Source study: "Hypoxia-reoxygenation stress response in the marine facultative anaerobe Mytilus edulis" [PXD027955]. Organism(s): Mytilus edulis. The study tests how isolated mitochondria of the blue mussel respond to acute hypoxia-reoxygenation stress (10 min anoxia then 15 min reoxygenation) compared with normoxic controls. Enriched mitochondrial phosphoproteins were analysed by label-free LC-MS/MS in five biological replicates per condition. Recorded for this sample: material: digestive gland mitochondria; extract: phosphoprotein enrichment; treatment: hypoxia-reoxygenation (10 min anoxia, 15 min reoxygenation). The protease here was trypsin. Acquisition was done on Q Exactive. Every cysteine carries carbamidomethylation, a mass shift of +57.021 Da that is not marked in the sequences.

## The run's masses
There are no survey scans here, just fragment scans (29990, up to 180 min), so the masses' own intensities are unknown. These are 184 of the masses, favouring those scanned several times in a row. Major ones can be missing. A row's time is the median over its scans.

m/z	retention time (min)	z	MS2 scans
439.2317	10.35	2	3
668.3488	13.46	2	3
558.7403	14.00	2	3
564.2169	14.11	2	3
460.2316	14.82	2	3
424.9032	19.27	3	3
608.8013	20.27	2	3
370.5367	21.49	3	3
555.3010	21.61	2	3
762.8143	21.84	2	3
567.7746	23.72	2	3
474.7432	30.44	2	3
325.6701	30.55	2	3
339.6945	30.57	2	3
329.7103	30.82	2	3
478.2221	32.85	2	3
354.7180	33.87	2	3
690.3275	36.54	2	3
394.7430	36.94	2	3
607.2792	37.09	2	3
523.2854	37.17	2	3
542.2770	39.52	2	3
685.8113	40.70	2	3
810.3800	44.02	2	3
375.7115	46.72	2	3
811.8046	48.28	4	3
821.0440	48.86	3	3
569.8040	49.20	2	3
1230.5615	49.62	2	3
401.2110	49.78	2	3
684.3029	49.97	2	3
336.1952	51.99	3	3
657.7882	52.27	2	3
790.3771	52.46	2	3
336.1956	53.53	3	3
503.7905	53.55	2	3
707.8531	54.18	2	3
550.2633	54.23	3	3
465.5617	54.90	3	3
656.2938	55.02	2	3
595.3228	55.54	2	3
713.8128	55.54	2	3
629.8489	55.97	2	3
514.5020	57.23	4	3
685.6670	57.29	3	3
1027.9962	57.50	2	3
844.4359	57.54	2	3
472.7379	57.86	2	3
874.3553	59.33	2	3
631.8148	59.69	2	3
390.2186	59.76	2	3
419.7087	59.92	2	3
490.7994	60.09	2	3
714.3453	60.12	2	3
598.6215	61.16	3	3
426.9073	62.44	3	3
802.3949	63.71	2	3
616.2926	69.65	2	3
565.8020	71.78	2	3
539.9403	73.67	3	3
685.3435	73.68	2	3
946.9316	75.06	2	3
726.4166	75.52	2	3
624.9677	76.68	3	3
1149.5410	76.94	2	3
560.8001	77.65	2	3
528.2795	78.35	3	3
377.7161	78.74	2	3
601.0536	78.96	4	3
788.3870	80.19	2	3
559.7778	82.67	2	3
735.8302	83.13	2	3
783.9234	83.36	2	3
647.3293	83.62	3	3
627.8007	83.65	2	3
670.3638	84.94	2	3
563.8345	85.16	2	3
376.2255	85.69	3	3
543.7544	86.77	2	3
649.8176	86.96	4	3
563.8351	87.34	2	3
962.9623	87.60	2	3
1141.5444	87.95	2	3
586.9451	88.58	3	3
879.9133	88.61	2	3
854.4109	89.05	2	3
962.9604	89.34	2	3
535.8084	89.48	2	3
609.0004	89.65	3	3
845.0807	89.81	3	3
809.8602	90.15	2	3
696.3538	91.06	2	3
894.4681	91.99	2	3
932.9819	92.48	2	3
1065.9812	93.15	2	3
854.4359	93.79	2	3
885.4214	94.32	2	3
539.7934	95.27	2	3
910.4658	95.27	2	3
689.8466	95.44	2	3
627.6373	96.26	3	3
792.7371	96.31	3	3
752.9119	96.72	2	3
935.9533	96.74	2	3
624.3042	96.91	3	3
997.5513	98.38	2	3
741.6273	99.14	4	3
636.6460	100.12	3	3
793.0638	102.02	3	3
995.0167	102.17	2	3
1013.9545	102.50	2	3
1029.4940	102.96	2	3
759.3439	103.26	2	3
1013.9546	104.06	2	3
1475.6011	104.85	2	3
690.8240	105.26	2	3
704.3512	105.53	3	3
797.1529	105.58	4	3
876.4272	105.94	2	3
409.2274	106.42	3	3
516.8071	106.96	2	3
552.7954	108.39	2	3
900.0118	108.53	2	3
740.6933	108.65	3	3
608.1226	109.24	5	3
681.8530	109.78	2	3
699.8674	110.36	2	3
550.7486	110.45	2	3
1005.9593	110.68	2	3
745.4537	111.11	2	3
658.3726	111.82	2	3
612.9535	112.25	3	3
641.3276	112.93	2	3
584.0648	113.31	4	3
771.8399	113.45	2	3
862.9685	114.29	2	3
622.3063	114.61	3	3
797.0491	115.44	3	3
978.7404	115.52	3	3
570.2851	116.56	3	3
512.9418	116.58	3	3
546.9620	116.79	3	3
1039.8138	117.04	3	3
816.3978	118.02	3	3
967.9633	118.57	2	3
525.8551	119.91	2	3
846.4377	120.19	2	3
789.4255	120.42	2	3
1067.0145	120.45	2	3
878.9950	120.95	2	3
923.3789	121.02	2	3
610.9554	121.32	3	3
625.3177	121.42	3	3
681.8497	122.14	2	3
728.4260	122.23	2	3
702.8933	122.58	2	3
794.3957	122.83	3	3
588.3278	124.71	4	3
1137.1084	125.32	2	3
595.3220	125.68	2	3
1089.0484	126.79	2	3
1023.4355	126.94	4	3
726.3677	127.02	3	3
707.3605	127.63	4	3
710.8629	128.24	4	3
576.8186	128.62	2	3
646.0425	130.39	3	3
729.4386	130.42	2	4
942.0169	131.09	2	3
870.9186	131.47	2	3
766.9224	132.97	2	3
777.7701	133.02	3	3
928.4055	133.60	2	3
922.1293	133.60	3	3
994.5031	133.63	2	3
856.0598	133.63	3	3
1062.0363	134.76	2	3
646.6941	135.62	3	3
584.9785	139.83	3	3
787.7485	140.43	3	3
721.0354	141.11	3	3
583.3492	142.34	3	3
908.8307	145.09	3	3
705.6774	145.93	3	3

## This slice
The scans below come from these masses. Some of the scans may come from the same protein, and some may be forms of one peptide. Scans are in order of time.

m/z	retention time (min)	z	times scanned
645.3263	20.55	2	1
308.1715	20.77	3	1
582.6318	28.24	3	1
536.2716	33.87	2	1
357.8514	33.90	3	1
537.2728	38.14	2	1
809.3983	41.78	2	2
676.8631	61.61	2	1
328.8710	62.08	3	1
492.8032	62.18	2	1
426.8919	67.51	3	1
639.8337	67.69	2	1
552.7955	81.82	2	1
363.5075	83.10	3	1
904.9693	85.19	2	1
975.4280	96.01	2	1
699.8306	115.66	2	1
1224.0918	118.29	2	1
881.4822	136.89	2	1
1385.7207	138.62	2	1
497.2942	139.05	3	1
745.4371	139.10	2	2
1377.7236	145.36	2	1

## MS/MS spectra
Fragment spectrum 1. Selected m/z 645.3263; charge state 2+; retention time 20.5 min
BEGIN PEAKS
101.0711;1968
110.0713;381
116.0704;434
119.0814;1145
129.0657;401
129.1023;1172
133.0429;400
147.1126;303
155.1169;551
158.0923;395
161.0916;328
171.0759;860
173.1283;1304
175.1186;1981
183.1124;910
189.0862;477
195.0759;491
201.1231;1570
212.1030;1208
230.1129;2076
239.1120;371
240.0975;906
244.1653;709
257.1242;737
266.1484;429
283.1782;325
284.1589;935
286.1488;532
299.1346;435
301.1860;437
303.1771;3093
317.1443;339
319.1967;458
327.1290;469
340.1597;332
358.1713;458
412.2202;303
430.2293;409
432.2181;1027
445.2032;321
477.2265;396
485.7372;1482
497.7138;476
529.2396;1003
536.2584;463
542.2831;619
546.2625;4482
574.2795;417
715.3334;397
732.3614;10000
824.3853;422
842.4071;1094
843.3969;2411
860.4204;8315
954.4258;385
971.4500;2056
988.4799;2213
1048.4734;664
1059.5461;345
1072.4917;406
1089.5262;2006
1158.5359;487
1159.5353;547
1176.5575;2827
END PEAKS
Assigned peaks: 175.12 (y1) | 303.18 (y2) | 432.22 (y3) | 546.26 (y4) | 732.36 (y6) | 860.42 (y7) | 988.48 (y8) | 1089.53 (y9) | 1176.56 (y10) | 201.12 (b2) | 430.23 (b4) | 158.09 (y1-NH3) | 286.15 (y2-NH3) | 529.24 (y4-NH3) | 715.33 (y6-NH3) | 358.17 (y6-NH3++) | 842.41 (y7-H2O) | 843.40 (y7-NH3) | 971.45 (y8-NH3) | 485.74 (y8-H2O++) | 1072.49 (y9-NH3) | 536.26 (y9-H2O++) | 1159.54 (y10-NH3) | 183.11 (b2-H2O) | 284.16 (b3-H2O) | 412.22 (b4-H2O) | 173.13 (a2) | 161.09 (ST-CO internal) | 171.08 (ST-H2O internal) | 189.09 (ST internal) | 212.10 (TQ-H2O internal) | 230.11 (TQ internal) | 257.12 (QQ internal) | 299.13 (STQ-H2O internal) | 317.14 (STQ internal) | 445.20 (STQQ internal) | 101.07 (immonium Q)
Candidate peptides:
1. ISTQQSVNEQR - near certain
From: Beta-chimaerin (MEDL_15846, A0A8S3R277)

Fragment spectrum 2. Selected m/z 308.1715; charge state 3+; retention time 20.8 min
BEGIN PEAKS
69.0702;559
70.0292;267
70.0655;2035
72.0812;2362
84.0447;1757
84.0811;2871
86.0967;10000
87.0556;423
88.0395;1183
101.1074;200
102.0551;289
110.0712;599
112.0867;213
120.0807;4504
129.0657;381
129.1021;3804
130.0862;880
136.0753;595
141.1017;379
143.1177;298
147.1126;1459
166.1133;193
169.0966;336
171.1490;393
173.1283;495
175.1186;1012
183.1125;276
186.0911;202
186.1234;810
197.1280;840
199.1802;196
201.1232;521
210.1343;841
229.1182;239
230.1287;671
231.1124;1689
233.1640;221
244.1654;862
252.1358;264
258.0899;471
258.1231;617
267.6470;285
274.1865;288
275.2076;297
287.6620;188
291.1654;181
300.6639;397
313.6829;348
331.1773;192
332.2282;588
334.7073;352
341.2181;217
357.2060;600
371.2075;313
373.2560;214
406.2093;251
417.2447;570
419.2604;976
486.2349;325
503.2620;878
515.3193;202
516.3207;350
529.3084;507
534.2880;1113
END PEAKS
Assigned peaks: 147.11 (y1) | 275.21 (y2) | 332.23 (y3) | 419.26 (y4) | 210.13 (y4++) | 534.29 (y5) | 267.65 (y5++) | 129.10 (y1-H2O) | 130.09 (y1-NH3) | 258.12 (b2-H2O) | 371.21 (b3-H2O) | 486.23 (b4-H2O) | 84.04 (immonium Q-NH3) | 84.08 (immonium K-NH3) | 86.10 (immonium L/I) | 88.04 (immonium D) | 101.11 (immonium K) | 120.08 (immonium F)
Candidate peptides:
1. QFLDSGKK - near certain
From: UTP--glucose-1-phosphate uridylyltransferase (MEDL_63916, A0A8S3VF90)

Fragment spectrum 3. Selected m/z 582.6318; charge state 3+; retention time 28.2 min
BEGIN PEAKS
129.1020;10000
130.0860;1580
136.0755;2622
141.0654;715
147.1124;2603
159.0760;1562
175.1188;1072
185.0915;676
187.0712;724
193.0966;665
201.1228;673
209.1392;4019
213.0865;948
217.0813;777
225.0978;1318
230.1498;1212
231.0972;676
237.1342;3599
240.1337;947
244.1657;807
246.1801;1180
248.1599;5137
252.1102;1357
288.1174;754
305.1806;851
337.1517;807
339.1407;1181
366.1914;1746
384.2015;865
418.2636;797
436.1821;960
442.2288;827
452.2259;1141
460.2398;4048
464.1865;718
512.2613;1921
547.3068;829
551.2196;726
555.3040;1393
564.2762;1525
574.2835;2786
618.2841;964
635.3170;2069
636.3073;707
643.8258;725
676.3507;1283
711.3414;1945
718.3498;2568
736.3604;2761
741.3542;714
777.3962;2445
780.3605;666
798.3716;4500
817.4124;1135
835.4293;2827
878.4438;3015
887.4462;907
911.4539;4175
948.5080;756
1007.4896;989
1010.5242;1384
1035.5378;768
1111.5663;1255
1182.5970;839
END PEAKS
Assigned peaks: 147.11 (y1) | 248.16 (y2) | 460.24 (y4) | 574.28 (y5) | 711.34 (y6) | 798.37 (y7) | 911.45 (y8) | 1010.52 (y9) | 1111.57 (y10) | 1182.60 (y11) | 564.28 (b6) | 635.32 (b7) | 736.36 (b8) | 835.43 (b9) | 948.51 (b10) | 1035.54 (b11) | 643.83 (b13++) | 129.10 (y1-H2O) | 130.09 (y1-NH3) | 230.15 (y2-H2O) | 442.23 (y4-H2O) | 780.36 (y7-H2O) | 618.28 (b7-NH3) | 718.35 (b8-H2O) | 817.41 (b9-H2O) | 741.35 (b15-NH3++) | 141.07 (AS-H2O internal) | 159.08 (AS internal) | 185.09 (PD-CO internal) | 201.12 (TV internal) | 213.09 (PD internal) | 217.08 (DT internal) | 225.10 (SH internal) | 252.11 (HN internal) | 339.14 (SHN internal) | 452.23 (ISHN internal) | 464.19 (HNPD internal) | 136.08 (immonium Y)
Candidate peptides:
1. KASGGYATVISHNPDTK - near certain
From: Large ribosomal subunit protein uL2 (MEDL_49467, A0A8S3TTY1)

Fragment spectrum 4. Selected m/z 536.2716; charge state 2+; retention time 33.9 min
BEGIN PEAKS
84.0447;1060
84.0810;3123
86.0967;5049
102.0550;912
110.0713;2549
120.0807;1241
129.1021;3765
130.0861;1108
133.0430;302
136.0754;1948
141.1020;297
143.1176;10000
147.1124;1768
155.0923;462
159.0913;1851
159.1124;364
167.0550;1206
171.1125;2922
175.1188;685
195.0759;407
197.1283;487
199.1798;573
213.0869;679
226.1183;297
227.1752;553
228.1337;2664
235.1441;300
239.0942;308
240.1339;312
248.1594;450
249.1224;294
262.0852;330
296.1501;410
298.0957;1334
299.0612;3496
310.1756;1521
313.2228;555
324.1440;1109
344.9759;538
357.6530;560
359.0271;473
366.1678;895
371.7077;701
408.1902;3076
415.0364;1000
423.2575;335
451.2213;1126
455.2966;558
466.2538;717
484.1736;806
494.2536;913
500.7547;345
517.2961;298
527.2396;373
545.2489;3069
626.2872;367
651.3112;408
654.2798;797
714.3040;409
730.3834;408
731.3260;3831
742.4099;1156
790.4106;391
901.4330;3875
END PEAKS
Assigned peaks: 147.11 (y1) | 248.16 (y2) | 408.19 (y3) | 545.25 (y4) | 731.33 (y5) | 366.17 (y5++) | 901.43 (y7) | 451.22 (y7++) | 500.75 (y8++) | 171.11 (b2) | 228.13 (b3) | 129.10 (y1-H2O) | 130.09 (y1-NH3) | 527.24 (y4-H2O) | 714.30 (y5-NH3) | 357.65 (y5-NH3++) | 143.12 (a2) | 262.09 (CT internal) | 296.15 (WH-CO internal) | 298.10 (HC internal) | 324.14 (WH internal) | 484.17 (WHC internal) | 494.25 (GIWH internal) | 84.08 (immonium K-NH3) | 86.10 (immonium L/I) | 110.07 (immonium H) | 133.04 (immonium C(cam)) | 159.09 (immonium W)
Candidate peptides:
1. AVGIWHCTK - near certain
From: RP-L37Ae (MEDL_45398, A0A8S3TN05)

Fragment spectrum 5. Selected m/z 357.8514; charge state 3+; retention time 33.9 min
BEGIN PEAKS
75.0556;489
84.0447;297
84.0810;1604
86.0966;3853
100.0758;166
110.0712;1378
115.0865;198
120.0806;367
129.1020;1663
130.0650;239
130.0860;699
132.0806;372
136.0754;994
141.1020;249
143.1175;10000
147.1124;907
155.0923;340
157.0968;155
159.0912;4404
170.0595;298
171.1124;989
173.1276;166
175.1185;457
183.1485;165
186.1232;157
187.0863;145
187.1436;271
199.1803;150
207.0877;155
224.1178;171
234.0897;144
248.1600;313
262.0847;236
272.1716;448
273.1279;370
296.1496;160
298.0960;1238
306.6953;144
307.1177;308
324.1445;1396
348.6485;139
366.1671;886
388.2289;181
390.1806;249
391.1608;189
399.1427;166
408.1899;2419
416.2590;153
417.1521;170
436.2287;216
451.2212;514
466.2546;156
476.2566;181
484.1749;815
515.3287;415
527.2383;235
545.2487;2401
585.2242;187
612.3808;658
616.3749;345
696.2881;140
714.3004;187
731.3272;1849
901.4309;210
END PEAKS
Same neutral mass as scan 4, at another charge and at about the same time. The peaks in common include that scan's y1, y2, y3, y4, y5, y5++, y7 and y7++.
Assigned peaks: 147.11 (y1) | 248.16 (y2) | 408.19 (y3) | 545.25 (y4) | 273.13 (y4++) | 731.33 (y5) | 366.17 (y5++) | 901.43 (y7) | 451.22 (y7++) | 171.11 (b2) | 129.10 (y1-H2O) | 130.09 (y1-NH3) | 390.18 (y3-H2O) | 391.16 (y3-NH3) | 527.24 (y4-H2O) | 714.30 (y5-NH3) | 143.12 (a2) | 157.10 (VG internal) | 234.09 (CT-CO internal) | 262.08 (CT internal) | 296.15 (WH-CO internal) | 298.10 (HC internal) | 324.14 (WH internal) | 399.14 (HCT internal) | 484.17 (WHC internal) | 585.22 (WHCT internal) | 84.08 (immonium K-NH3) | 86.10 (immonium L/I) | 110.07 (immonium H) | 159.09 (immonium W)
Candidate peptides:
1. AVGIWHCTK - near certain
From: RP-L37Ae (MEDL_45398, A0A8S3TN05)

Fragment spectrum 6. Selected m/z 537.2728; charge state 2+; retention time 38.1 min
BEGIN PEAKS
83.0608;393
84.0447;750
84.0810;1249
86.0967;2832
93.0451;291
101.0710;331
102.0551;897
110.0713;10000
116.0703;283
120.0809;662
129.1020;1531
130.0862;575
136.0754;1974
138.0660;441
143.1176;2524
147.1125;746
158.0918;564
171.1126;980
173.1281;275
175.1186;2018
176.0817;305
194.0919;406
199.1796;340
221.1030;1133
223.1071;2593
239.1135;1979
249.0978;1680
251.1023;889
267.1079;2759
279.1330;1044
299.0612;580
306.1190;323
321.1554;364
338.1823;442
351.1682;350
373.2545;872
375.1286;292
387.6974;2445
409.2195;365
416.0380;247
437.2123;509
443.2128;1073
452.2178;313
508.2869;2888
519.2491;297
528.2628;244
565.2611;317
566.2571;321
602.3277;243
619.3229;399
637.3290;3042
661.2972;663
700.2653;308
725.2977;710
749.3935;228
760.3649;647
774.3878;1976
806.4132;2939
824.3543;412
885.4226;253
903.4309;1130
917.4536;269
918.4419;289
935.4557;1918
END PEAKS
Assigned peaks: 175.12 (y1) | 338.18 (y2) | 508.29 (y4) | 637.33 (y5) | 774.39 (y6) | 387.70 (y6++) | 903.43 (y7) | 452.22 (y7++) | 171.11 (b2) | 437.21 (b4) | 566.26 (b5) | 158.09 (y1-NH3) | 321.16 (y2-NH3) | 619.32 (y5-H2O) | 885.42 (y7-H2O) | 443.21 (y7-H2O++) | 143.12 (a2) | 409.22 (a4) | 528.26 (parent-H2O++) | 239.11 (EH-CO internal) | 249.10 (EH-H2O internal) | 267.11 (EH internal) | 84.04 (immonium E-H2O) | 86.10 (immonium L/I) | 102.06 (immonium E) | 110.07 (immonium H) | 136.08 (immonium Y)
Candidate peptides:
1. GLEHEGLYR - near certain
From: Beta-chimaerin (MEDL_15846, A0A8S3R277)

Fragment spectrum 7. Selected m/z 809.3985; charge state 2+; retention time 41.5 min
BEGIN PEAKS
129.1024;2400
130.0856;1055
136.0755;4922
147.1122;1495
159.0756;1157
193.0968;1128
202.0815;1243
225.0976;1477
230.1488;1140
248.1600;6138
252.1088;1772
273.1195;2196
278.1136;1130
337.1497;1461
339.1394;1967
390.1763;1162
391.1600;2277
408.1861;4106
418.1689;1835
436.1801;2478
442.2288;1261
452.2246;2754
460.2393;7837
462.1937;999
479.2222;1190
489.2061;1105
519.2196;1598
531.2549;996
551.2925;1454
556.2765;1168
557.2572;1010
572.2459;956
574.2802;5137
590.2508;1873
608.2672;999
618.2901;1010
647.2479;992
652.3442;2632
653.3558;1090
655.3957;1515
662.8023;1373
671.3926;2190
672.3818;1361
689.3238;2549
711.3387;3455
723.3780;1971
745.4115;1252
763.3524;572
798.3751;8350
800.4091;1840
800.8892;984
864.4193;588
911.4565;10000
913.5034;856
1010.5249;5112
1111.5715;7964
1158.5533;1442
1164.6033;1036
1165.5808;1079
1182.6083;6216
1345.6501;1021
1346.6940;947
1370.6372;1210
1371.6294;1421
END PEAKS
Compared with scan 3, this peptide measures about 128.09 Da lighter. Shared peaks include scan 3's y4, y5, y6, y7, y8, y9, y10 and y11. Moved by the same mass: that scan's b6 to 436.18 (b5 here), b8 to 608.27 (b7 here).
Assigned peaks: 147.11 (y1) | 248.16 (y2) | 460.24 (y4) | 574.28 (y5) | 711.34 (y6) | 798.38 (y7) | 911.46 (y8) | 1010.52 (y9) | 1111.57 (y10) | 1182.61 (y11) | 159.08 (b2) | 273.12 (b4) | 436.18 (b5) | 608.27 (b7) | 1158.55 (b12) | 1370.64 (b14) | 129.10 (y1-H2O) | 130.09 (y1-NH3) | 230.15 (y2-H2O) | 442.23 (y4-H2O) | 556.28 (y5-H2O) | 557.26 (y5-NH3) | 1164.60 (y11-H2O) | 1165.58 (y11-NH3) | 418.17 (b5-H2O) | 489.21 (b6-H2O) | 590.25 (b7-H2O) | 689.32 (b8-H2O) | 408.19 (a5) | 800.89 (parent-NH3++) | 202.08 (SGG internal) | 225.10 (SH internal) | 252.11 (HN internal) | 278.11 (GGY internal) | 339.14 (SHN internal) | 452.22 (ISHN internal) | 136.08 (immonium Y) | 1371.63 (b14 isotope)
Candidate peptides:
1. ASGGYATVISHNPDTK - near certain
From: Large ribosomal subunit protein uL2 (MEDL_49467, A0A8S3TTY1)

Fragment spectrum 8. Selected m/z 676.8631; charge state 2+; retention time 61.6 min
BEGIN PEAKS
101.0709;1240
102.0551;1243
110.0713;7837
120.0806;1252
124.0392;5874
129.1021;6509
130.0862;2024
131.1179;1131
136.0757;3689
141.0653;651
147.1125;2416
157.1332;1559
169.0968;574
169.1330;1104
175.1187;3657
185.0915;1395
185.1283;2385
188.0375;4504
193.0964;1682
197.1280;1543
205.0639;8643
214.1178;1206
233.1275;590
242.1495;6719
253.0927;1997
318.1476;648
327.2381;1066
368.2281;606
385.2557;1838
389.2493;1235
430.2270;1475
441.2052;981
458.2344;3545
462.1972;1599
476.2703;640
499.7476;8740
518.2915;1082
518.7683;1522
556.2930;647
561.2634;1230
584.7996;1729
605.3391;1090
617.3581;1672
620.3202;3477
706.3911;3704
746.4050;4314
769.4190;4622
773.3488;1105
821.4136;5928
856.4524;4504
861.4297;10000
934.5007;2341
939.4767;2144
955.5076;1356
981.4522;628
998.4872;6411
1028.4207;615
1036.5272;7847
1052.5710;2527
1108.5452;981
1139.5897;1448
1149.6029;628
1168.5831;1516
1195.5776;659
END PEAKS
Assigned peaks: 175.12 (y1) | 389.25 (y3) | 518.29 (y4) | 617.36 (y5) | 746.41 (y6) | 861.43 (y7) | 998.49 (y8) | 499.75 (y8++) | 556.29 (y9++) | 1168.58 (y10) | 584.80 (y10++) | 620.32 (y11++) | 185.13 (b2) | 242.15 (b3) | 157.13 (a2) | 102.06 (immonium E) | 110.07 (immonium H)
Candidate peptides:
1. IAGLHDEVETIR - near certain
From: Beta-chimaerin (MEDL_15846, A0A8S3R277)

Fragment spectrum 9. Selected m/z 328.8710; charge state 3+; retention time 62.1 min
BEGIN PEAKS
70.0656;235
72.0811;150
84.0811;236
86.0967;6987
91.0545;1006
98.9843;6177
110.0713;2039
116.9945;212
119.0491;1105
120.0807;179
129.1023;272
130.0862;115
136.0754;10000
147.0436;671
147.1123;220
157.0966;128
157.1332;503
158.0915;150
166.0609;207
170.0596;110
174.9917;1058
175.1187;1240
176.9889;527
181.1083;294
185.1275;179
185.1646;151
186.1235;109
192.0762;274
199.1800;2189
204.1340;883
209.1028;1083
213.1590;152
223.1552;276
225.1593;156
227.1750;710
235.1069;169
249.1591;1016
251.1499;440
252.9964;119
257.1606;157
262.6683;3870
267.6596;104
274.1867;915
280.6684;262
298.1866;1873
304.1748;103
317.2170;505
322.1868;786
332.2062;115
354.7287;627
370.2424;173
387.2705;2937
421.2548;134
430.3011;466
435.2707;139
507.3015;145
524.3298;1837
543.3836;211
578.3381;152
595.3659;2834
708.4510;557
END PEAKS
Assigned peaks: 175.12 (y1) | 274.19 (y2) | 387.27 (y3) | 524.33 (y4) | 262.67 (y4++) | 595.37 (y5) | 298.19 (y5++) | 708.45 (y6) | 354.73 (y6++) | 158.09 (y1-NH3) | 257.16 (y2-NH3) | 370.24 (y3-NH3) | 507.30 (y4-NH3) | 578.34 (y5-NH3) | 249.16 (a2) | 157.13 (LA-CO internal) | 181.11 (AH-CO internal) | 185.13 (LA internal) | 185.16 (LV-CO internal) | 199.18 (LL-CO internal) | 209.10 (AH internal) | 213.16 (LV internal) | 223.16 (HL-CO internal) | 227.18 (LL internal) | 251.15 (HL internal) | 322.19 (LAH internal) | 421.25 (AHLV internal) | 435.27 (LLAH internal) | 72.08 (immonium V) | 86.10 (immonium L/I) | 110.07 (immonium H) | 136.08 (immonium Y)
Candidate peptides:
1. YLLAHLVR - near certain
From: Beta-chimaerin (MEDL_15846, A0A8S3R277)

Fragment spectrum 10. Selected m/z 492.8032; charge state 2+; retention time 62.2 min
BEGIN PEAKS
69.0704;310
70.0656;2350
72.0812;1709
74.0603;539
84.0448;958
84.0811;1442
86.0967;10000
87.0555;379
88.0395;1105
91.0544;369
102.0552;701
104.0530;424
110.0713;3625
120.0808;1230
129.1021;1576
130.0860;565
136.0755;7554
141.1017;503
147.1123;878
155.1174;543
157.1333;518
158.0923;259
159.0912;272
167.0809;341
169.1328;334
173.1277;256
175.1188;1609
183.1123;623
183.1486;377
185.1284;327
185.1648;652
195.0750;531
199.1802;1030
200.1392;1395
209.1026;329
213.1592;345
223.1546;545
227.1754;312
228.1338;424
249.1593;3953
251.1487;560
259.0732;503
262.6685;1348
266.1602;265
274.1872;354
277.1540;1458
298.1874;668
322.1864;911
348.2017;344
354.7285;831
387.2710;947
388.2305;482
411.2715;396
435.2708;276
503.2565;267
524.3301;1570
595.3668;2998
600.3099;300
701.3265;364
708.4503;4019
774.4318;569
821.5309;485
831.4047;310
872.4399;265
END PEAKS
The same neutral mass as scan 9, at another charge and at about the same time. The peaks in common include that scan's y2, y3, y4, y4++, y5, y5++, y6 and y6++.
Assigned peaks: 175.12 (y1) | 274.19 (y2) | 387.27 (y3) | 524.33 (y4) | 262.67 (y4++) | 595.37 (y5) | 298.19 (y5++) | 708.45 (y6) | 354.73 (y6++) | 821.53 (y7) | 411.27 (y7++) | 277.15 (b2) | 158.09 (y1-NH3) | 249.16 (a2) | 157.13 (LA-CO internal) | 185.13 (LA internal) | 185.16 (LV-CO internal) | 199.18 (LL-CO internal) | 209.10 (AH internal) | 213.16 (LV internal) | 223.15 (HL-CO internal) | 227.18 (LL internal) | 251.15 (HL internal) | 322.19 (LAH internal) | 435.27 (LLAH internal) | 72.08 (immonium V) | 86.10 (immonium L/I) | 110.07 (immonium H) | 136.08 (immonium Y)
Candidate peptides:
1. YLLAHLVR - near certain
From: Beta-chimaerin (MEDL_15846, A0A8S3R277)

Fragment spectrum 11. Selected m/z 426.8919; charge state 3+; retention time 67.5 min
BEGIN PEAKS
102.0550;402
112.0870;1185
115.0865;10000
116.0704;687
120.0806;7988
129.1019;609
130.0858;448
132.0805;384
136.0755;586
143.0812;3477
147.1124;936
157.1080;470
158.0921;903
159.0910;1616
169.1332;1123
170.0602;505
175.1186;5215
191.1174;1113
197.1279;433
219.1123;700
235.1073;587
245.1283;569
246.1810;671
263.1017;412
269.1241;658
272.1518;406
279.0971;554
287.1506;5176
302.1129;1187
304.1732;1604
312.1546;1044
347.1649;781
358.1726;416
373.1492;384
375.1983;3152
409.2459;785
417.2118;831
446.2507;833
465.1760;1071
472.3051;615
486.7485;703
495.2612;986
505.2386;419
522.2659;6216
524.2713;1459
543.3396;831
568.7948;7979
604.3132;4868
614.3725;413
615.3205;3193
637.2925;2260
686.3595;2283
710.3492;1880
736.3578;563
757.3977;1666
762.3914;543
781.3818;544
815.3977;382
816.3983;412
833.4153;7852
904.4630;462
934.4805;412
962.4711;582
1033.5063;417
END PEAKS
Assigned peaks: 175.12 (y1) | 375.20 (y3) | 522.27 (y4) | 637.29 (y5) | 736.36 (y6) | 833.42 (y7) | 417.21 (y7++) | 495.26 (y8++) | 568.79 (y9++) | 604.31 (y10++) | 143.08 (b2) | 446.25 (b4) | 272.15 (b5++) | 757.40 (b7) | 904.46 (b8) | 157.11 (y1-H2O) | 158.09 (y1-NH3) | 358.17 (y3-NH3) | 505.24 (y4-NH3) | 815.40 (y7-H2O) | 486.75 (y8-NH3++) | 115.09 (a2) | 169.13 (PV-CO internal) | 191.12 (AF-CO internal) | 197.13 (PV internal) | 219.11 (AF internal) | 235.11 (DF-CO internal) | 263.10 (DF internal) | 312.15 (PVD internal) | 102.06 (immonium E) | 112.09 (immonium R-NH3) | 120.08 (immonium F)
Candidate peptides:
1. AAFRPVDFAER - near certain
From: Large ribosomal subunit protein uL2 (MEDL_49467, A0A8S3TTY1)
Probable co-eluting peptide: AAWDYVK (2+), giving 147.11 (y1) | 246.18 (y2) | 409.25 (y3) | 524.27 (y4) | 710.35 (y5) | 781.38 (y6)

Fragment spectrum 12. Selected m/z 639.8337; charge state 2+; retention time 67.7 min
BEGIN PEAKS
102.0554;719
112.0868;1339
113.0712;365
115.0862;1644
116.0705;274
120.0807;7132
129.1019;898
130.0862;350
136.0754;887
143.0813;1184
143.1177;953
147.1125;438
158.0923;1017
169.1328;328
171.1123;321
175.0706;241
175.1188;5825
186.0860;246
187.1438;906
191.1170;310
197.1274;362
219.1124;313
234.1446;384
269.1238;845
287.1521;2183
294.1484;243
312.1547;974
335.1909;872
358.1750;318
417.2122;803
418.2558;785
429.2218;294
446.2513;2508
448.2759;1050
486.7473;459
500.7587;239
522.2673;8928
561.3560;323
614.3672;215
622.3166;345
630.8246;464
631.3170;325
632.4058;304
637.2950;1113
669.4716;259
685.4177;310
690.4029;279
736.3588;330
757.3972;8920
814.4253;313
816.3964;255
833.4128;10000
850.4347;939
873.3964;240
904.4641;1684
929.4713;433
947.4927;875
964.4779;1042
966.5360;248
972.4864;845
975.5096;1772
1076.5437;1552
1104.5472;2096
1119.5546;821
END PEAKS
Same neutral mass as scan 11, in a different charge state and at about the same time. Shared peaks include that scan's b7, b8, y1, y4, y5, y6, y7 and y7++.
Assigned peaks: 175.12 (y1) | 522.27 (y4) | 637.30 (y5) | 736.36 (y6) | 833.41 (y7) | 417.21 (y7++) | 143.08 (b2) | 446.25 (b4) | 757.40 (b7) | 904.46 (b8) | 975.51 (b9) | 1104.55 (b10) | 158.09 (y1-NH3) | 358.18 (y3-NH3) | 816.40 (y7-NH3) | 972.49 (y8-NH3) | 486.75 (y8-NH3++) | 1119.55 (y9-NH3) | 429.22 (b4-NH3) | 115.09 (a2) | 418.26 (a4) | 630.82 (parent-H2O++) | 631.32 (parent-NH3++) | 169.13 (PV-CO internal) | 191.12 (AF-CO internal) | 197.13 (PV internal) | 219.11 (AF internal) | 312.15 (PVD internal) | 102.06 (immonium E) | 112.09 (immonium R-NH3) | 120.08 (immonium F)
Candidate peptides:
1. AAFRPVDFAER - near certain
From: Large ribosomal subunit protein uL2 (MEDL_49467, A0A8S3TTY1)

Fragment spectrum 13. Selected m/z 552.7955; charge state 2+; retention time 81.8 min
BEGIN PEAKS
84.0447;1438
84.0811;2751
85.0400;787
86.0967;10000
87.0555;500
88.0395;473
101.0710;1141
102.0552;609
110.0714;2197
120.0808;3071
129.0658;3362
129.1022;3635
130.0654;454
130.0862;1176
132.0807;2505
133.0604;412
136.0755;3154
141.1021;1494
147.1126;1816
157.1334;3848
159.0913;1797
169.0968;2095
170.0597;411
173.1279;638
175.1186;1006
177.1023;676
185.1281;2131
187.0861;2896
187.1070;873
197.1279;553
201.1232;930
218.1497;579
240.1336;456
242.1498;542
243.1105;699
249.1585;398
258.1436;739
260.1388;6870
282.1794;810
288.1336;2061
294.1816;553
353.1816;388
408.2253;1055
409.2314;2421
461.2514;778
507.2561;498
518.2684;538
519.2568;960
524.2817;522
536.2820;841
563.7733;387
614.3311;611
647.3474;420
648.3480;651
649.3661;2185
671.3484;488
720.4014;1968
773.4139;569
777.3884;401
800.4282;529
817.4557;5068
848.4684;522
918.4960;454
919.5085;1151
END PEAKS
Assigned peaks: 147.11 (y1) | 294.18 (y2) | 408.23 (y3) | 536.28 (y4) | 649.37 (y5) | 720.40 (y6) | 817.46 (y7) | 409.23 (y7++) | 288.13 (b2) | 129.10 (y1-H2O) | 130.09 (y1-NH3) | 518.27 (y4-H2O) | 519.26 (y4-NH3) | 800.43 (y7-NH3) | 260.14 (a2) | 141.10 (PA-CO internal) | 157.13 (AI-CO internal) | 169.10 (PA internal) | 185.13 (AI internal) | 242.15 (IQ internal) | 243.11 (QN internal) | 282.18 (PAI internal) | 524.28 (PAIQN internal) | 671.35 (PAIQNF internal) | 84.04 (immonium Q-NH3) | 84.08 (immonium K-NH3) | 86.10 (immonium L/I) | 87.06 (immonium N) | 101.07 (immonium Q) | 120.08 (immonium F) | 159.09 (immonium W)
Candidate peptides:
1. TWPAIQNFK - near certain
From: Sulfide:quinone oxidoreductase, mitochondrial (MEDL_8867, A0A8S3QE95)

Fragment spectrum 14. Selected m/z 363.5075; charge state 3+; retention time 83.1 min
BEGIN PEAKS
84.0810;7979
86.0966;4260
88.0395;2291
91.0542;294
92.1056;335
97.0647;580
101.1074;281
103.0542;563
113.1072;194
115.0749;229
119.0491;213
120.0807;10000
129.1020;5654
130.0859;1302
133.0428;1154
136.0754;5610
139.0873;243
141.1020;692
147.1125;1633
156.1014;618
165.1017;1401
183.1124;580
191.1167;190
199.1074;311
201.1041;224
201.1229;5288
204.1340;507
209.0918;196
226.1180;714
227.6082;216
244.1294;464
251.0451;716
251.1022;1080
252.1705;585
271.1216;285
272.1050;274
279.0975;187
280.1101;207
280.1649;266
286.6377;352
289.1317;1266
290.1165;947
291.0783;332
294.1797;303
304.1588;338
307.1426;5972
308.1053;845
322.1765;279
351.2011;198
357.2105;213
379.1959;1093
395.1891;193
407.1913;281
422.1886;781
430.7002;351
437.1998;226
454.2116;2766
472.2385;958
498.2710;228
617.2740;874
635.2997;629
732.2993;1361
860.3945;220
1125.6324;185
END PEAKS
Assigned peaks: 147.11 (y1) | 307.14 (y2) | 454.21 (y3) | 227.61 (y3++) | 617.27 (y4) | 732.30 (y5) | 860.39 (y6) | 430.70 (y6++) | 357.21 (b3) | 472.24 (b4) | 635.30 (b5) | 129.10 (y1-H2O) | 130.09 (y1-NH3) | 289.13 (y2-H2O) | 290.12 (y2-NH3) | 422.19 (y6-NH3++) | 88.04 (a1) | 201.12 (a2) | 244.13 (KD internal) | 251.10 (DY-CO internal) | 279.10 (DY internal) | 280.11 (FC-CO internal) | 308.11 (FC internal) | 407.19 (KDY internal) | 84.08 (immonium K-NH3) | 86.10 (immonium L/I) | 101.11 (immonium K) | 120.08 (immonium F) | 133.04 (immonium C(cam)) | 136.08 (immonium Y)
Candidate peptides:
1. DLKDYFCK - near certain
From: HNRNPABD (MEDL_62503, A0A8S3V7K9)

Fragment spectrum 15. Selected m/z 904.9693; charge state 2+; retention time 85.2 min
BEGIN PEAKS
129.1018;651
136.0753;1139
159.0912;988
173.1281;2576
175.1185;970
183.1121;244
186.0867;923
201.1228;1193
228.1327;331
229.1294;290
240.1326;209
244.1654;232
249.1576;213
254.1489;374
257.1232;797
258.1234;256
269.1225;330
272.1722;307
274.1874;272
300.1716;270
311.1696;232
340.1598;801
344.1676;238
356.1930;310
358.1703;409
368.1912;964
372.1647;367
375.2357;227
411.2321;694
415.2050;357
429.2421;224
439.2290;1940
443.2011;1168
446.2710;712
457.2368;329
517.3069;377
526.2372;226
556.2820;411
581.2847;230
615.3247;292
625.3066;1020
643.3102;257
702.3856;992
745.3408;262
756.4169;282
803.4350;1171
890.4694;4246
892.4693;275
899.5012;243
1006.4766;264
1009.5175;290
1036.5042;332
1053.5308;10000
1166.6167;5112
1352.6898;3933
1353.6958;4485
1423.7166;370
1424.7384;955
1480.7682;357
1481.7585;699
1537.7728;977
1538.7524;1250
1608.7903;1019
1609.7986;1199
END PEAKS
Assigned peaks: 175.12 (y1) | 274.19 (y2) | 375.24 (y3) | 446.27 (y4) | 517.31 (y5) | 702.39 (y7) | 803.44 (y8) | 890.47 (y9) | 1053.53 (y10) | 1166.62 (y11) | 1352.69 (y12) | 1423.72 (y13) | 1480.77 (y14) | 1537.77 (y15) | 1608.79 (y16) | 201.12 (b2) | 457.24 (b6) | 643.31 (b7) | 429.24 (y4-NH3) | 1036.50 (y10-NH3) | 183.11 (b2-H2O) | 254.15 (b3-H2O) | 311.17 (b4-H2O) | 368.19 (b5-H2O) | 439.23 (b6-H2O) | 625.31 (b7-H2O) | 173.13 (a2) | 244.17 (a3) | 615.32 (a7) | 186.09 (NA internal) | 228.13 (VAG internal) | 257.12 (NAA internal) | 258.12 (AW internal) | 300.17 (WI internal) | 358.17 (TNAA internal) | 372.16 (GGAW internal) | 136.08 (immonium Y) | 159.09 (immonium W) | 1353.70 (y12 isotope) | 1609.80 (y16 isotope)
Candidate peptides:
1. TVAGGAWIYSTNAAATVR - near certain
From: RP-L37Ae (MEDL_45398, A0A8S3TN05)

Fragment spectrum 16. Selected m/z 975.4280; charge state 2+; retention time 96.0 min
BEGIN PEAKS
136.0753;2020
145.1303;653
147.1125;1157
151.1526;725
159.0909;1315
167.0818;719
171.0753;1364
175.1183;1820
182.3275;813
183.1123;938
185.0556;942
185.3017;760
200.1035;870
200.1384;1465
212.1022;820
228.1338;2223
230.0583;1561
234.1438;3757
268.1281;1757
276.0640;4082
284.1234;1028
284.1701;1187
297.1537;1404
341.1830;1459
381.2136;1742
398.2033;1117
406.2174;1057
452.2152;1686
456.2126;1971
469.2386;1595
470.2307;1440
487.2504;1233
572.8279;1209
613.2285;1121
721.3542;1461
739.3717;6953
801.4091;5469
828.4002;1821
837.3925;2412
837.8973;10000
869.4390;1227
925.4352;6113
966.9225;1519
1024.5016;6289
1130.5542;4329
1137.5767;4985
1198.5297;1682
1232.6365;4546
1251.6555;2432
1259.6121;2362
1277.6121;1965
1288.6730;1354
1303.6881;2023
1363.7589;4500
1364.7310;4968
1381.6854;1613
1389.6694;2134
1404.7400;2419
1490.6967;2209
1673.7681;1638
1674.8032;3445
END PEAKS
Assigned peaks: 147.11 (y1) | 234.14 (y2) | 381.21 (y3) | 801.41 (y6) | 1130.55 (y9) | 1259.61 (y10) | 1673.77 (y14) | 837.39 (y14++) | 276.06 (b2) | 828.40 (y14-H2O++) | 136.08 (immonium Y) | 837.90 (y14++ isotope)
Candidate peptides:
1. CDPSTEESEIKEYFSK at M+1 - very likely
From: HNRNPABD (MEDL_62503, A0A8S3V7K9)

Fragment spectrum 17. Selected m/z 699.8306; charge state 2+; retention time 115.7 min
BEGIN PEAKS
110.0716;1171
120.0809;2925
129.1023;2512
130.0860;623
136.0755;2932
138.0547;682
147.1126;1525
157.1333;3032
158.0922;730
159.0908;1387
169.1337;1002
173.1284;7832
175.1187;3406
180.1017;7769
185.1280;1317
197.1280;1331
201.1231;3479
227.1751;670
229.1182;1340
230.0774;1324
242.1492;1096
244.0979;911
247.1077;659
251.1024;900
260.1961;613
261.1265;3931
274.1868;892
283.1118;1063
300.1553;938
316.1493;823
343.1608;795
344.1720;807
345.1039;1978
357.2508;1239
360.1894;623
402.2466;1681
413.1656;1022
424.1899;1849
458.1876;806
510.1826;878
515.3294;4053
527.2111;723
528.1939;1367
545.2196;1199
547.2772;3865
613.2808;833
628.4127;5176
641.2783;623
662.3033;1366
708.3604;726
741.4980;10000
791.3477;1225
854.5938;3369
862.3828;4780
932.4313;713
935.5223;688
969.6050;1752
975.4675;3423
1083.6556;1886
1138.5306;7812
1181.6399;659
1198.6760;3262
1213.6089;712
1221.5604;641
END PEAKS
Assigned peaks: 175.12 (y1) | 547.28 (y3) | 662.30 (y4) | 791.35 (y5) | 862.38 (y6) | 975.47 (y7) | 1138.53 (y8) | 261.13 (b2) | 424.19 (b3) | 158.09 (y1-NH3) | 344.17 (y2-NH3) | 1221.56 (y9-CH4SO) | 197.13 (b2-CH4SO) | 360.19 (b3-CH4SO) | 136.08 (immonium Y) | 159.09 (immonium W)
Candidate peptides:
1. IM[Oxidation]YLAEDWWR - near certain
From: Sulfide:quinone oxidoreductase, mitochondrial (MEDL_8867, A0A8S3QE95)
Probable co-eluting peptide: SLDNDILILQVR (2+), giving 201.12 (b2) | 274.19 (y2) | 316.15 (b3) | 402.25 (y3) | 515.33 (y4) | 545.22 (b5) | 628.41 (y5) | 741.50 (y6) | 969.61 (y8) | 1083.66 (y9) | 1198.68 (y10)

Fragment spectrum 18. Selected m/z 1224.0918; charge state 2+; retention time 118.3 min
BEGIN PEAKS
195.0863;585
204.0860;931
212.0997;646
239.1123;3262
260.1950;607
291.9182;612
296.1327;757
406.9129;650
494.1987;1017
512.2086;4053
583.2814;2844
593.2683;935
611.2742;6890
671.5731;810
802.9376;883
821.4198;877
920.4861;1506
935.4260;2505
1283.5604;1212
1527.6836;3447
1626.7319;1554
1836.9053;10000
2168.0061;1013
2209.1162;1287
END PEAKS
Assigned peaks: 260.20 (y2) | 935.43 (y8) | 1283.56 (y11) | 1527.68 (y13) | 1626.73 (y14) | 1836.91 (y16) | 239.11 (b2) | 296.13 (b3) | 512.21 (b5) | 611.27 (b6) | 821.42 (b8) | 920.49 (b9) | 494.20 (b5-H2O) | 593.27 (b6-H2O) | 583.28 (a6) | 195.09 (HG internal)
Candidate peptides:
1. THGTDVPLVLMNSFNTDEDTLK - very likely
From: UTP--glucose-1-phosphate uridylyltransferase (MEDL_63916, A0A8S3VF90)

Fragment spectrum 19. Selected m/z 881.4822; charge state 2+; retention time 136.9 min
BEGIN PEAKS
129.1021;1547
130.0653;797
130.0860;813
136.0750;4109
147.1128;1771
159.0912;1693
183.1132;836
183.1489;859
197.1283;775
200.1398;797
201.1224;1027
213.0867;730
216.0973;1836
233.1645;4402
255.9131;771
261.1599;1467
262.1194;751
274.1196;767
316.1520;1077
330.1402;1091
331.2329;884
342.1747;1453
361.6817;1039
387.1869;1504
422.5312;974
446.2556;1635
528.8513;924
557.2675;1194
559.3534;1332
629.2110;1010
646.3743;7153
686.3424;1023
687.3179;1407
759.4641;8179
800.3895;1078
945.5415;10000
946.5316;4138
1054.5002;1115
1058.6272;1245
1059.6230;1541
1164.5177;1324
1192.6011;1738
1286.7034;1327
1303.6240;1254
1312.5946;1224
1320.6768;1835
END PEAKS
Assigned peaks: 147.11 (y1) | 331.23 (y3) | 446.26 (y4) | 559.35 (y5) | 646.37 (y6) | 759.46 (y7) | 945.54 (y8) | 1058.63 (y9) | 1286.70 (y11) | 261.16 (b2) | 129.10 (y1-H2O) | 130.09 (y1-NH3) | 687.32 (b6-NH3) | 800.39 (b7-NH3) | 233.16 (a2) | 183.11 (IS-H2O internal) | 201.12 (IS internal) | 216.10 (NT internal) | 262.12 (FN internal) | 316.15 (SLD internal) | 330.14 (NTN internal) | 342.17 (NNL internal) | 387.19 (SLDA internal) | 159.09 (immonium W) | 1059.62 (y9 isotope)
Candidate peptides:
1. IFNTNNLWISLDAIK - near certain
From: UTP--glucose-1-phosphate uridylyltransferase (MEDL_63916, A0A8S3VF90)

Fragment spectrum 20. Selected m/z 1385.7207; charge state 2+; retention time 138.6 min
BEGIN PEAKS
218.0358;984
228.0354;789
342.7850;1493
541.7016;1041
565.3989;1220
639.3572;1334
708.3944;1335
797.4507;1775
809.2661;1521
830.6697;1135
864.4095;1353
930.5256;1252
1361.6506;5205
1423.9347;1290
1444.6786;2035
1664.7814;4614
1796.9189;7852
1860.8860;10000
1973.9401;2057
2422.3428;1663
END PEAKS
Assigned peaks: 864.41 (y7) | 1361.65 (y12) | 1664.78 (y15) | 1860.89 (y17) | 797.45 (b8)
Candidate peptides:
1. ASLQIGNILPVGVM[Oxidation]PEGTIVCSLEEK - toss-up
From: Large ribosomal subunit protein uL2 (MEDL_49467, A0A8S3TTY1), if the peptide is right

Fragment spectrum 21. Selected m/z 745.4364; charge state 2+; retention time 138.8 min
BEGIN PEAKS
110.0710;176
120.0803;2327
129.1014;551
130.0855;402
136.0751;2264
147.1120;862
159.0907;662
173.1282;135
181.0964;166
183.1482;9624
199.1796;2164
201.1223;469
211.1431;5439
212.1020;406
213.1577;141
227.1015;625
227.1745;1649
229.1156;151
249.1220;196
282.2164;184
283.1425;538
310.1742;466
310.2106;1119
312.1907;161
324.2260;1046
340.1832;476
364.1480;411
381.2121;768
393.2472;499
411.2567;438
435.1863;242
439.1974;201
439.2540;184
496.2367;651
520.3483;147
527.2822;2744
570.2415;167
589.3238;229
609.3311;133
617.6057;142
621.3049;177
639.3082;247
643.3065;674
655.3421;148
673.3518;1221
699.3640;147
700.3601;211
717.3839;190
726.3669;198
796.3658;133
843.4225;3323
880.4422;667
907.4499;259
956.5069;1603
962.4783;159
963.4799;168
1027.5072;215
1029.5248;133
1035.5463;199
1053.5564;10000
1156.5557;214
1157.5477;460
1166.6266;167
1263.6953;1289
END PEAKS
Assigned peaks: 147.11 (y1) | 310.17 (y2) | 381.21 (y3) | 496.24 (y4) | 643.31 (y5) | 843.42 (y7) | 956.51 (y8) | 1053.56 (y9) | 527.28 (y9++) | 1263.70 (y11) | 227.17 (b2) | 324.23 (b3) | 129.10 (y1-H2O) | 130.09 (y1-NH3) | 1035.55 (y9-H2O) | 199.18 (a2) | 173.13 (VT-CO internal) | 183.15 (LP-CO internal) | 201.12 (VT internal) | 211.14 (LP internal) | 213.16 (LV internal) | 249.12 (TF internal) | 310.21 (PLV internal) | 364.15 (TFD internal) | 411.26 (PLVT internal) | 435.19 (TFDA internal) | 520.35 (PIPLV internal) | 673.35 (PLVTFD internal) | 120.08 (immonium F) | 136.08 (immonium Y)
Candidate peptides:
1. LLPIPLVTFDAYK - near certain
From: Beta-chimaerin (MEDL_15846, A0A8S3R277)

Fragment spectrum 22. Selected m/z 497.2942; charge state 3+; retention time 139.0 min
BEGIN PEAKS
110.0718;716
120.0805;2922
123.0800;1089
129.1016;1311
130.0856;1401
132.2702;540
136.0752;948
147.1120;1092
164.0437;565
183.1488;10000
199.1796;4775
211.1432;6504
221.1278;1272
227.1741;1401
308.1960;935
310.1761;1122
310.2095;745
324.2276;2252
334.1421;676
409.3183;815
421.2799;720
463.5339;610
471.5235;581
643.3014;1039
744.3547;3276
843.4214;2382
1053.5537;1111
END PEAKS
Same neutral mass as scan 21, at another charge and at about the same time. The peaks in common include scan 21's b2, b3, y1, y2, y5, y7 and y9.
Assigned peaks: 147.11 (y1) | 310.18 (y2) | 643.30 (y5) | 744.35 (y6) | 843.42 (y7) | 1053.55 (y9) | 227.17 (b2) | 324.23 (b3) | 129.10 (y1-H2O) | 130.09 (y1-NH3) | 199.18 (a2) | 183.15 (LP-CO internal) | 211.14 (LP internal) | 308.20 (PIP internal) | 310.21 (PLV internal) | 421.28 (LPIP internal) | 120.08 (immonium F) | 136.08 (immonium Y)
Candidate peptides:
1. LLPIPLVTFDAYK - near certain
From: Beta-chimaerin (MEDL_15846, A0A8S3R277)

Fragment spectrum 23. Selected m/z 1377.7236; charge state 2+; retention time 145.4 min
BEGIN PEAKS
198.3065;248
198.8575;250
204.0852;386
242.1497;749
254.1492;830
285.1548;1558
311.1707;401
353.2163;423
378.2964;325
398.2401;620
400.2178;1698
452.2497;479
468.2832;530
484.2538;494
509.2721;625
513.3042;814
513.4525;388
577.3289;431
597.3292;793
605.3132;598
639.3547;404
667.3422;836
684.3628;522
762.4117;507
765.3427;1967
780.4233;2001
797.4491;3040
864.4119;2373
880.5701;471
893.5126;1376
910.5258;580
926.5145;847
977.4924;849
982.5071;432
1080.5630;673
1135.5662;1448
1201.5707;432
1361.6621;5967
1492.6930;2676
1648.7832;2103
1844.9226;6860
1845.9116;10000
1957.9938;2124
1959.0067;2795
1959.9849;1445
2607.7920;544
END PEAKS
Assigned peaks: 605.31 (y5) | 765.34 (y6) | 864.41 (y7) | 977.49 (y8) | 1135.57 (y10) | 1361.66 (y12) | 1492.69 (y13) | 1648.78 (y15) | 1844.92 (y17) | 1957.99 (y18) | 400.22 (b4) | 513.30 (b5) | 684.36 (b7) | 797.45 (b8) | 910.53 (b9) | 254.15 (b3-H2O) | 667.34 (b7-NH3) | 780.42 (b8-NH3) | 893.51 (b9-NH3) | 242.15 (LQ internal) | 285.15 (IGN internal) | 353.22 (PVGV internal) | 398.24 (IGNI internal) | 484.25 (PVGVM internal) | 1845.91 (y17 isotope) | 1959.01 (y18 isotope)
Candidate peptides:
1. ASLQIGNILPVGVMPEGTIVCSLEEK - near certain
From: Large ribosomal subunit protein uL2 (MEDL_49467, A0A8S3TTY1)

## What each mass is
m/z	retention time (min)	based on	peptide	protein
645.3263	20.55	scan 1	ISTQQSVNEQR	Beta-chimaerin (A0A8S3R277)
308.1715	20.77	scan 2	QFLDSGKK	UTP--glucose-1-phosphate uridylyltransferase (A0A8S3VF90)
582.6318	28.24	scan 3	KASGGYATVISHNPDTK	Large ribosomal subunit protein uL2 (A0A8S3TTY1)
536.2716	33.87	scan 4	AVGIWHCTK	RP-L37Ae (A0A8S3TN05)
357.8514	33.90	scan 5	AVGIWHCTK	RP-L37Ae (A0A8S3TN05)
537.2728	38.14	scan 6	GLEHEGLYR	Beta-chimaerin (A0A8S3R277)
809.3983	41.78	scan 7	ASGGYATVISHNPDTK	Large ribosomal subunit protein uL2 (A0A8S3TTY1)
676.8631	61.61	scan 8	IAGLHDEVETIR	Beta-chimaerin (A0A8S3R277)
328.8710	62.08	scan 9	YLLAHLVR	Beta-chimaerin (A0A8S3R277)
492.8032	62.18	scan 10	YLLAHLVR	Beta-chimaerin (A0A8S3R277)
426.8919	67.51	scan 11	AAFRPVDFAER	Large ribosomal subunit protein uL2 (A0A8S3TTY1)
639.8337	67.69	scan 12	AAFRPVDFAER	Large ribosomal subunit protein uL2 (A0A8S3TTY1)
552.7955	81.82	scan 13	TWPAIQNFK	Sulfide:quinone oxidoreductase, mitochondrial (A0A8S3QE95)
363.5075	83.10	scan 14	DLKDYFCK	HNRNPABD (A0A8S3V7K9)
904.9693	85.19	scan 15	TVAGGAWIYSTNAAATVR	RP-L37Ae (A0A8S3TN05)
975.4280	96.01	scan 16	CDPSTEESEIKEYFSK at M+1	HNRNPABD (A0A8S3V7K9)
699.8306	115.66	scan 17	IM[Oxidation]YLAEDWWR	Sulfide:quinone oxidoreductase, mitochondrial (A0A8S3QE95)
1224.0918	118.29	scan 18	THGTDVPLVLMNSFNTDEDTLK	UTP--glucose-1-phosphate uridylyltransferase (A0A8S3VF90)
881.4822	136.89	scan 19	IFNTNNLWISLDAIK	UTP--glucose-1-phosphate uridylyltransferase (A0A8S3VF90)
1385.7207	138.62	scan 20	ASLQIGNILPVGVM[Oxidation]PEGTIVCSLEEK (uncertain)	Large ribosomal subunit protein uL2 (A0A8S3TTY1), if the peptide is right
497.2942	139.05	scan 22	LLPIPLVTFDAYK	Beta-chimaerin (A0A8S3R277)
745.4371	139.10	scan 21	LLPIPLVTFDAYK	Beta-chimaerin (A0A8S3R277)
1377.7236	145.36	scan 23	ASLQIGNILPVGVMPEGTIVCSLEEK	Large ribosomal subunit protein uL2 (A0A8S3TTY1)

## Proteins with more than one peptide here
- Scans 1, 6, 8, 9, 10, 21 and 22: 5 peptides of Beta-chimaerin (MEDL_15846, A0A8S3R277). These scans cover residues 319-339, 372-384, 421-428 and 487-497 of its 502 residues.
- Scans 2, 18 and 19: 3 peptides of UTP--glucose-1-phosphate uridylyltransferase (MEDL_63916, A0A8S3VF90). These scans cover residues 98-119, 182-189 and 268-282 of its 450 residues.
- Scans 3, 7, 11, 12 and 23: 4 peptides of Large ribosomal subunit protein uL2 (MEDL_49467, A0A8S3TTY1). These scans cover residues 52-62, 119-144 and 153-169 of its 285 residues. Scan 20 may belong here too.
- Scans 4, 5 and 15: 2 peptides of RP-L37Ae (MEDL_45398, A0A8S3TN05). These scans cover residues 408-416 and 420-437 of its 449 residues.
- Scans 13 and 17: 2 peptides of Sulfide:quinone oxidoreductase, mitochondrial (MEDL_8867, A0A8S3QE95). These scans cover residues 121-129 and 151-160 of its 552 residues.
- Scans 14 and 16: 2 peptides of HNRNPABD (MEDL_62503, A0A8S3V7K9). These scans cover residues 65-72 and 140-155 of its 590 residues.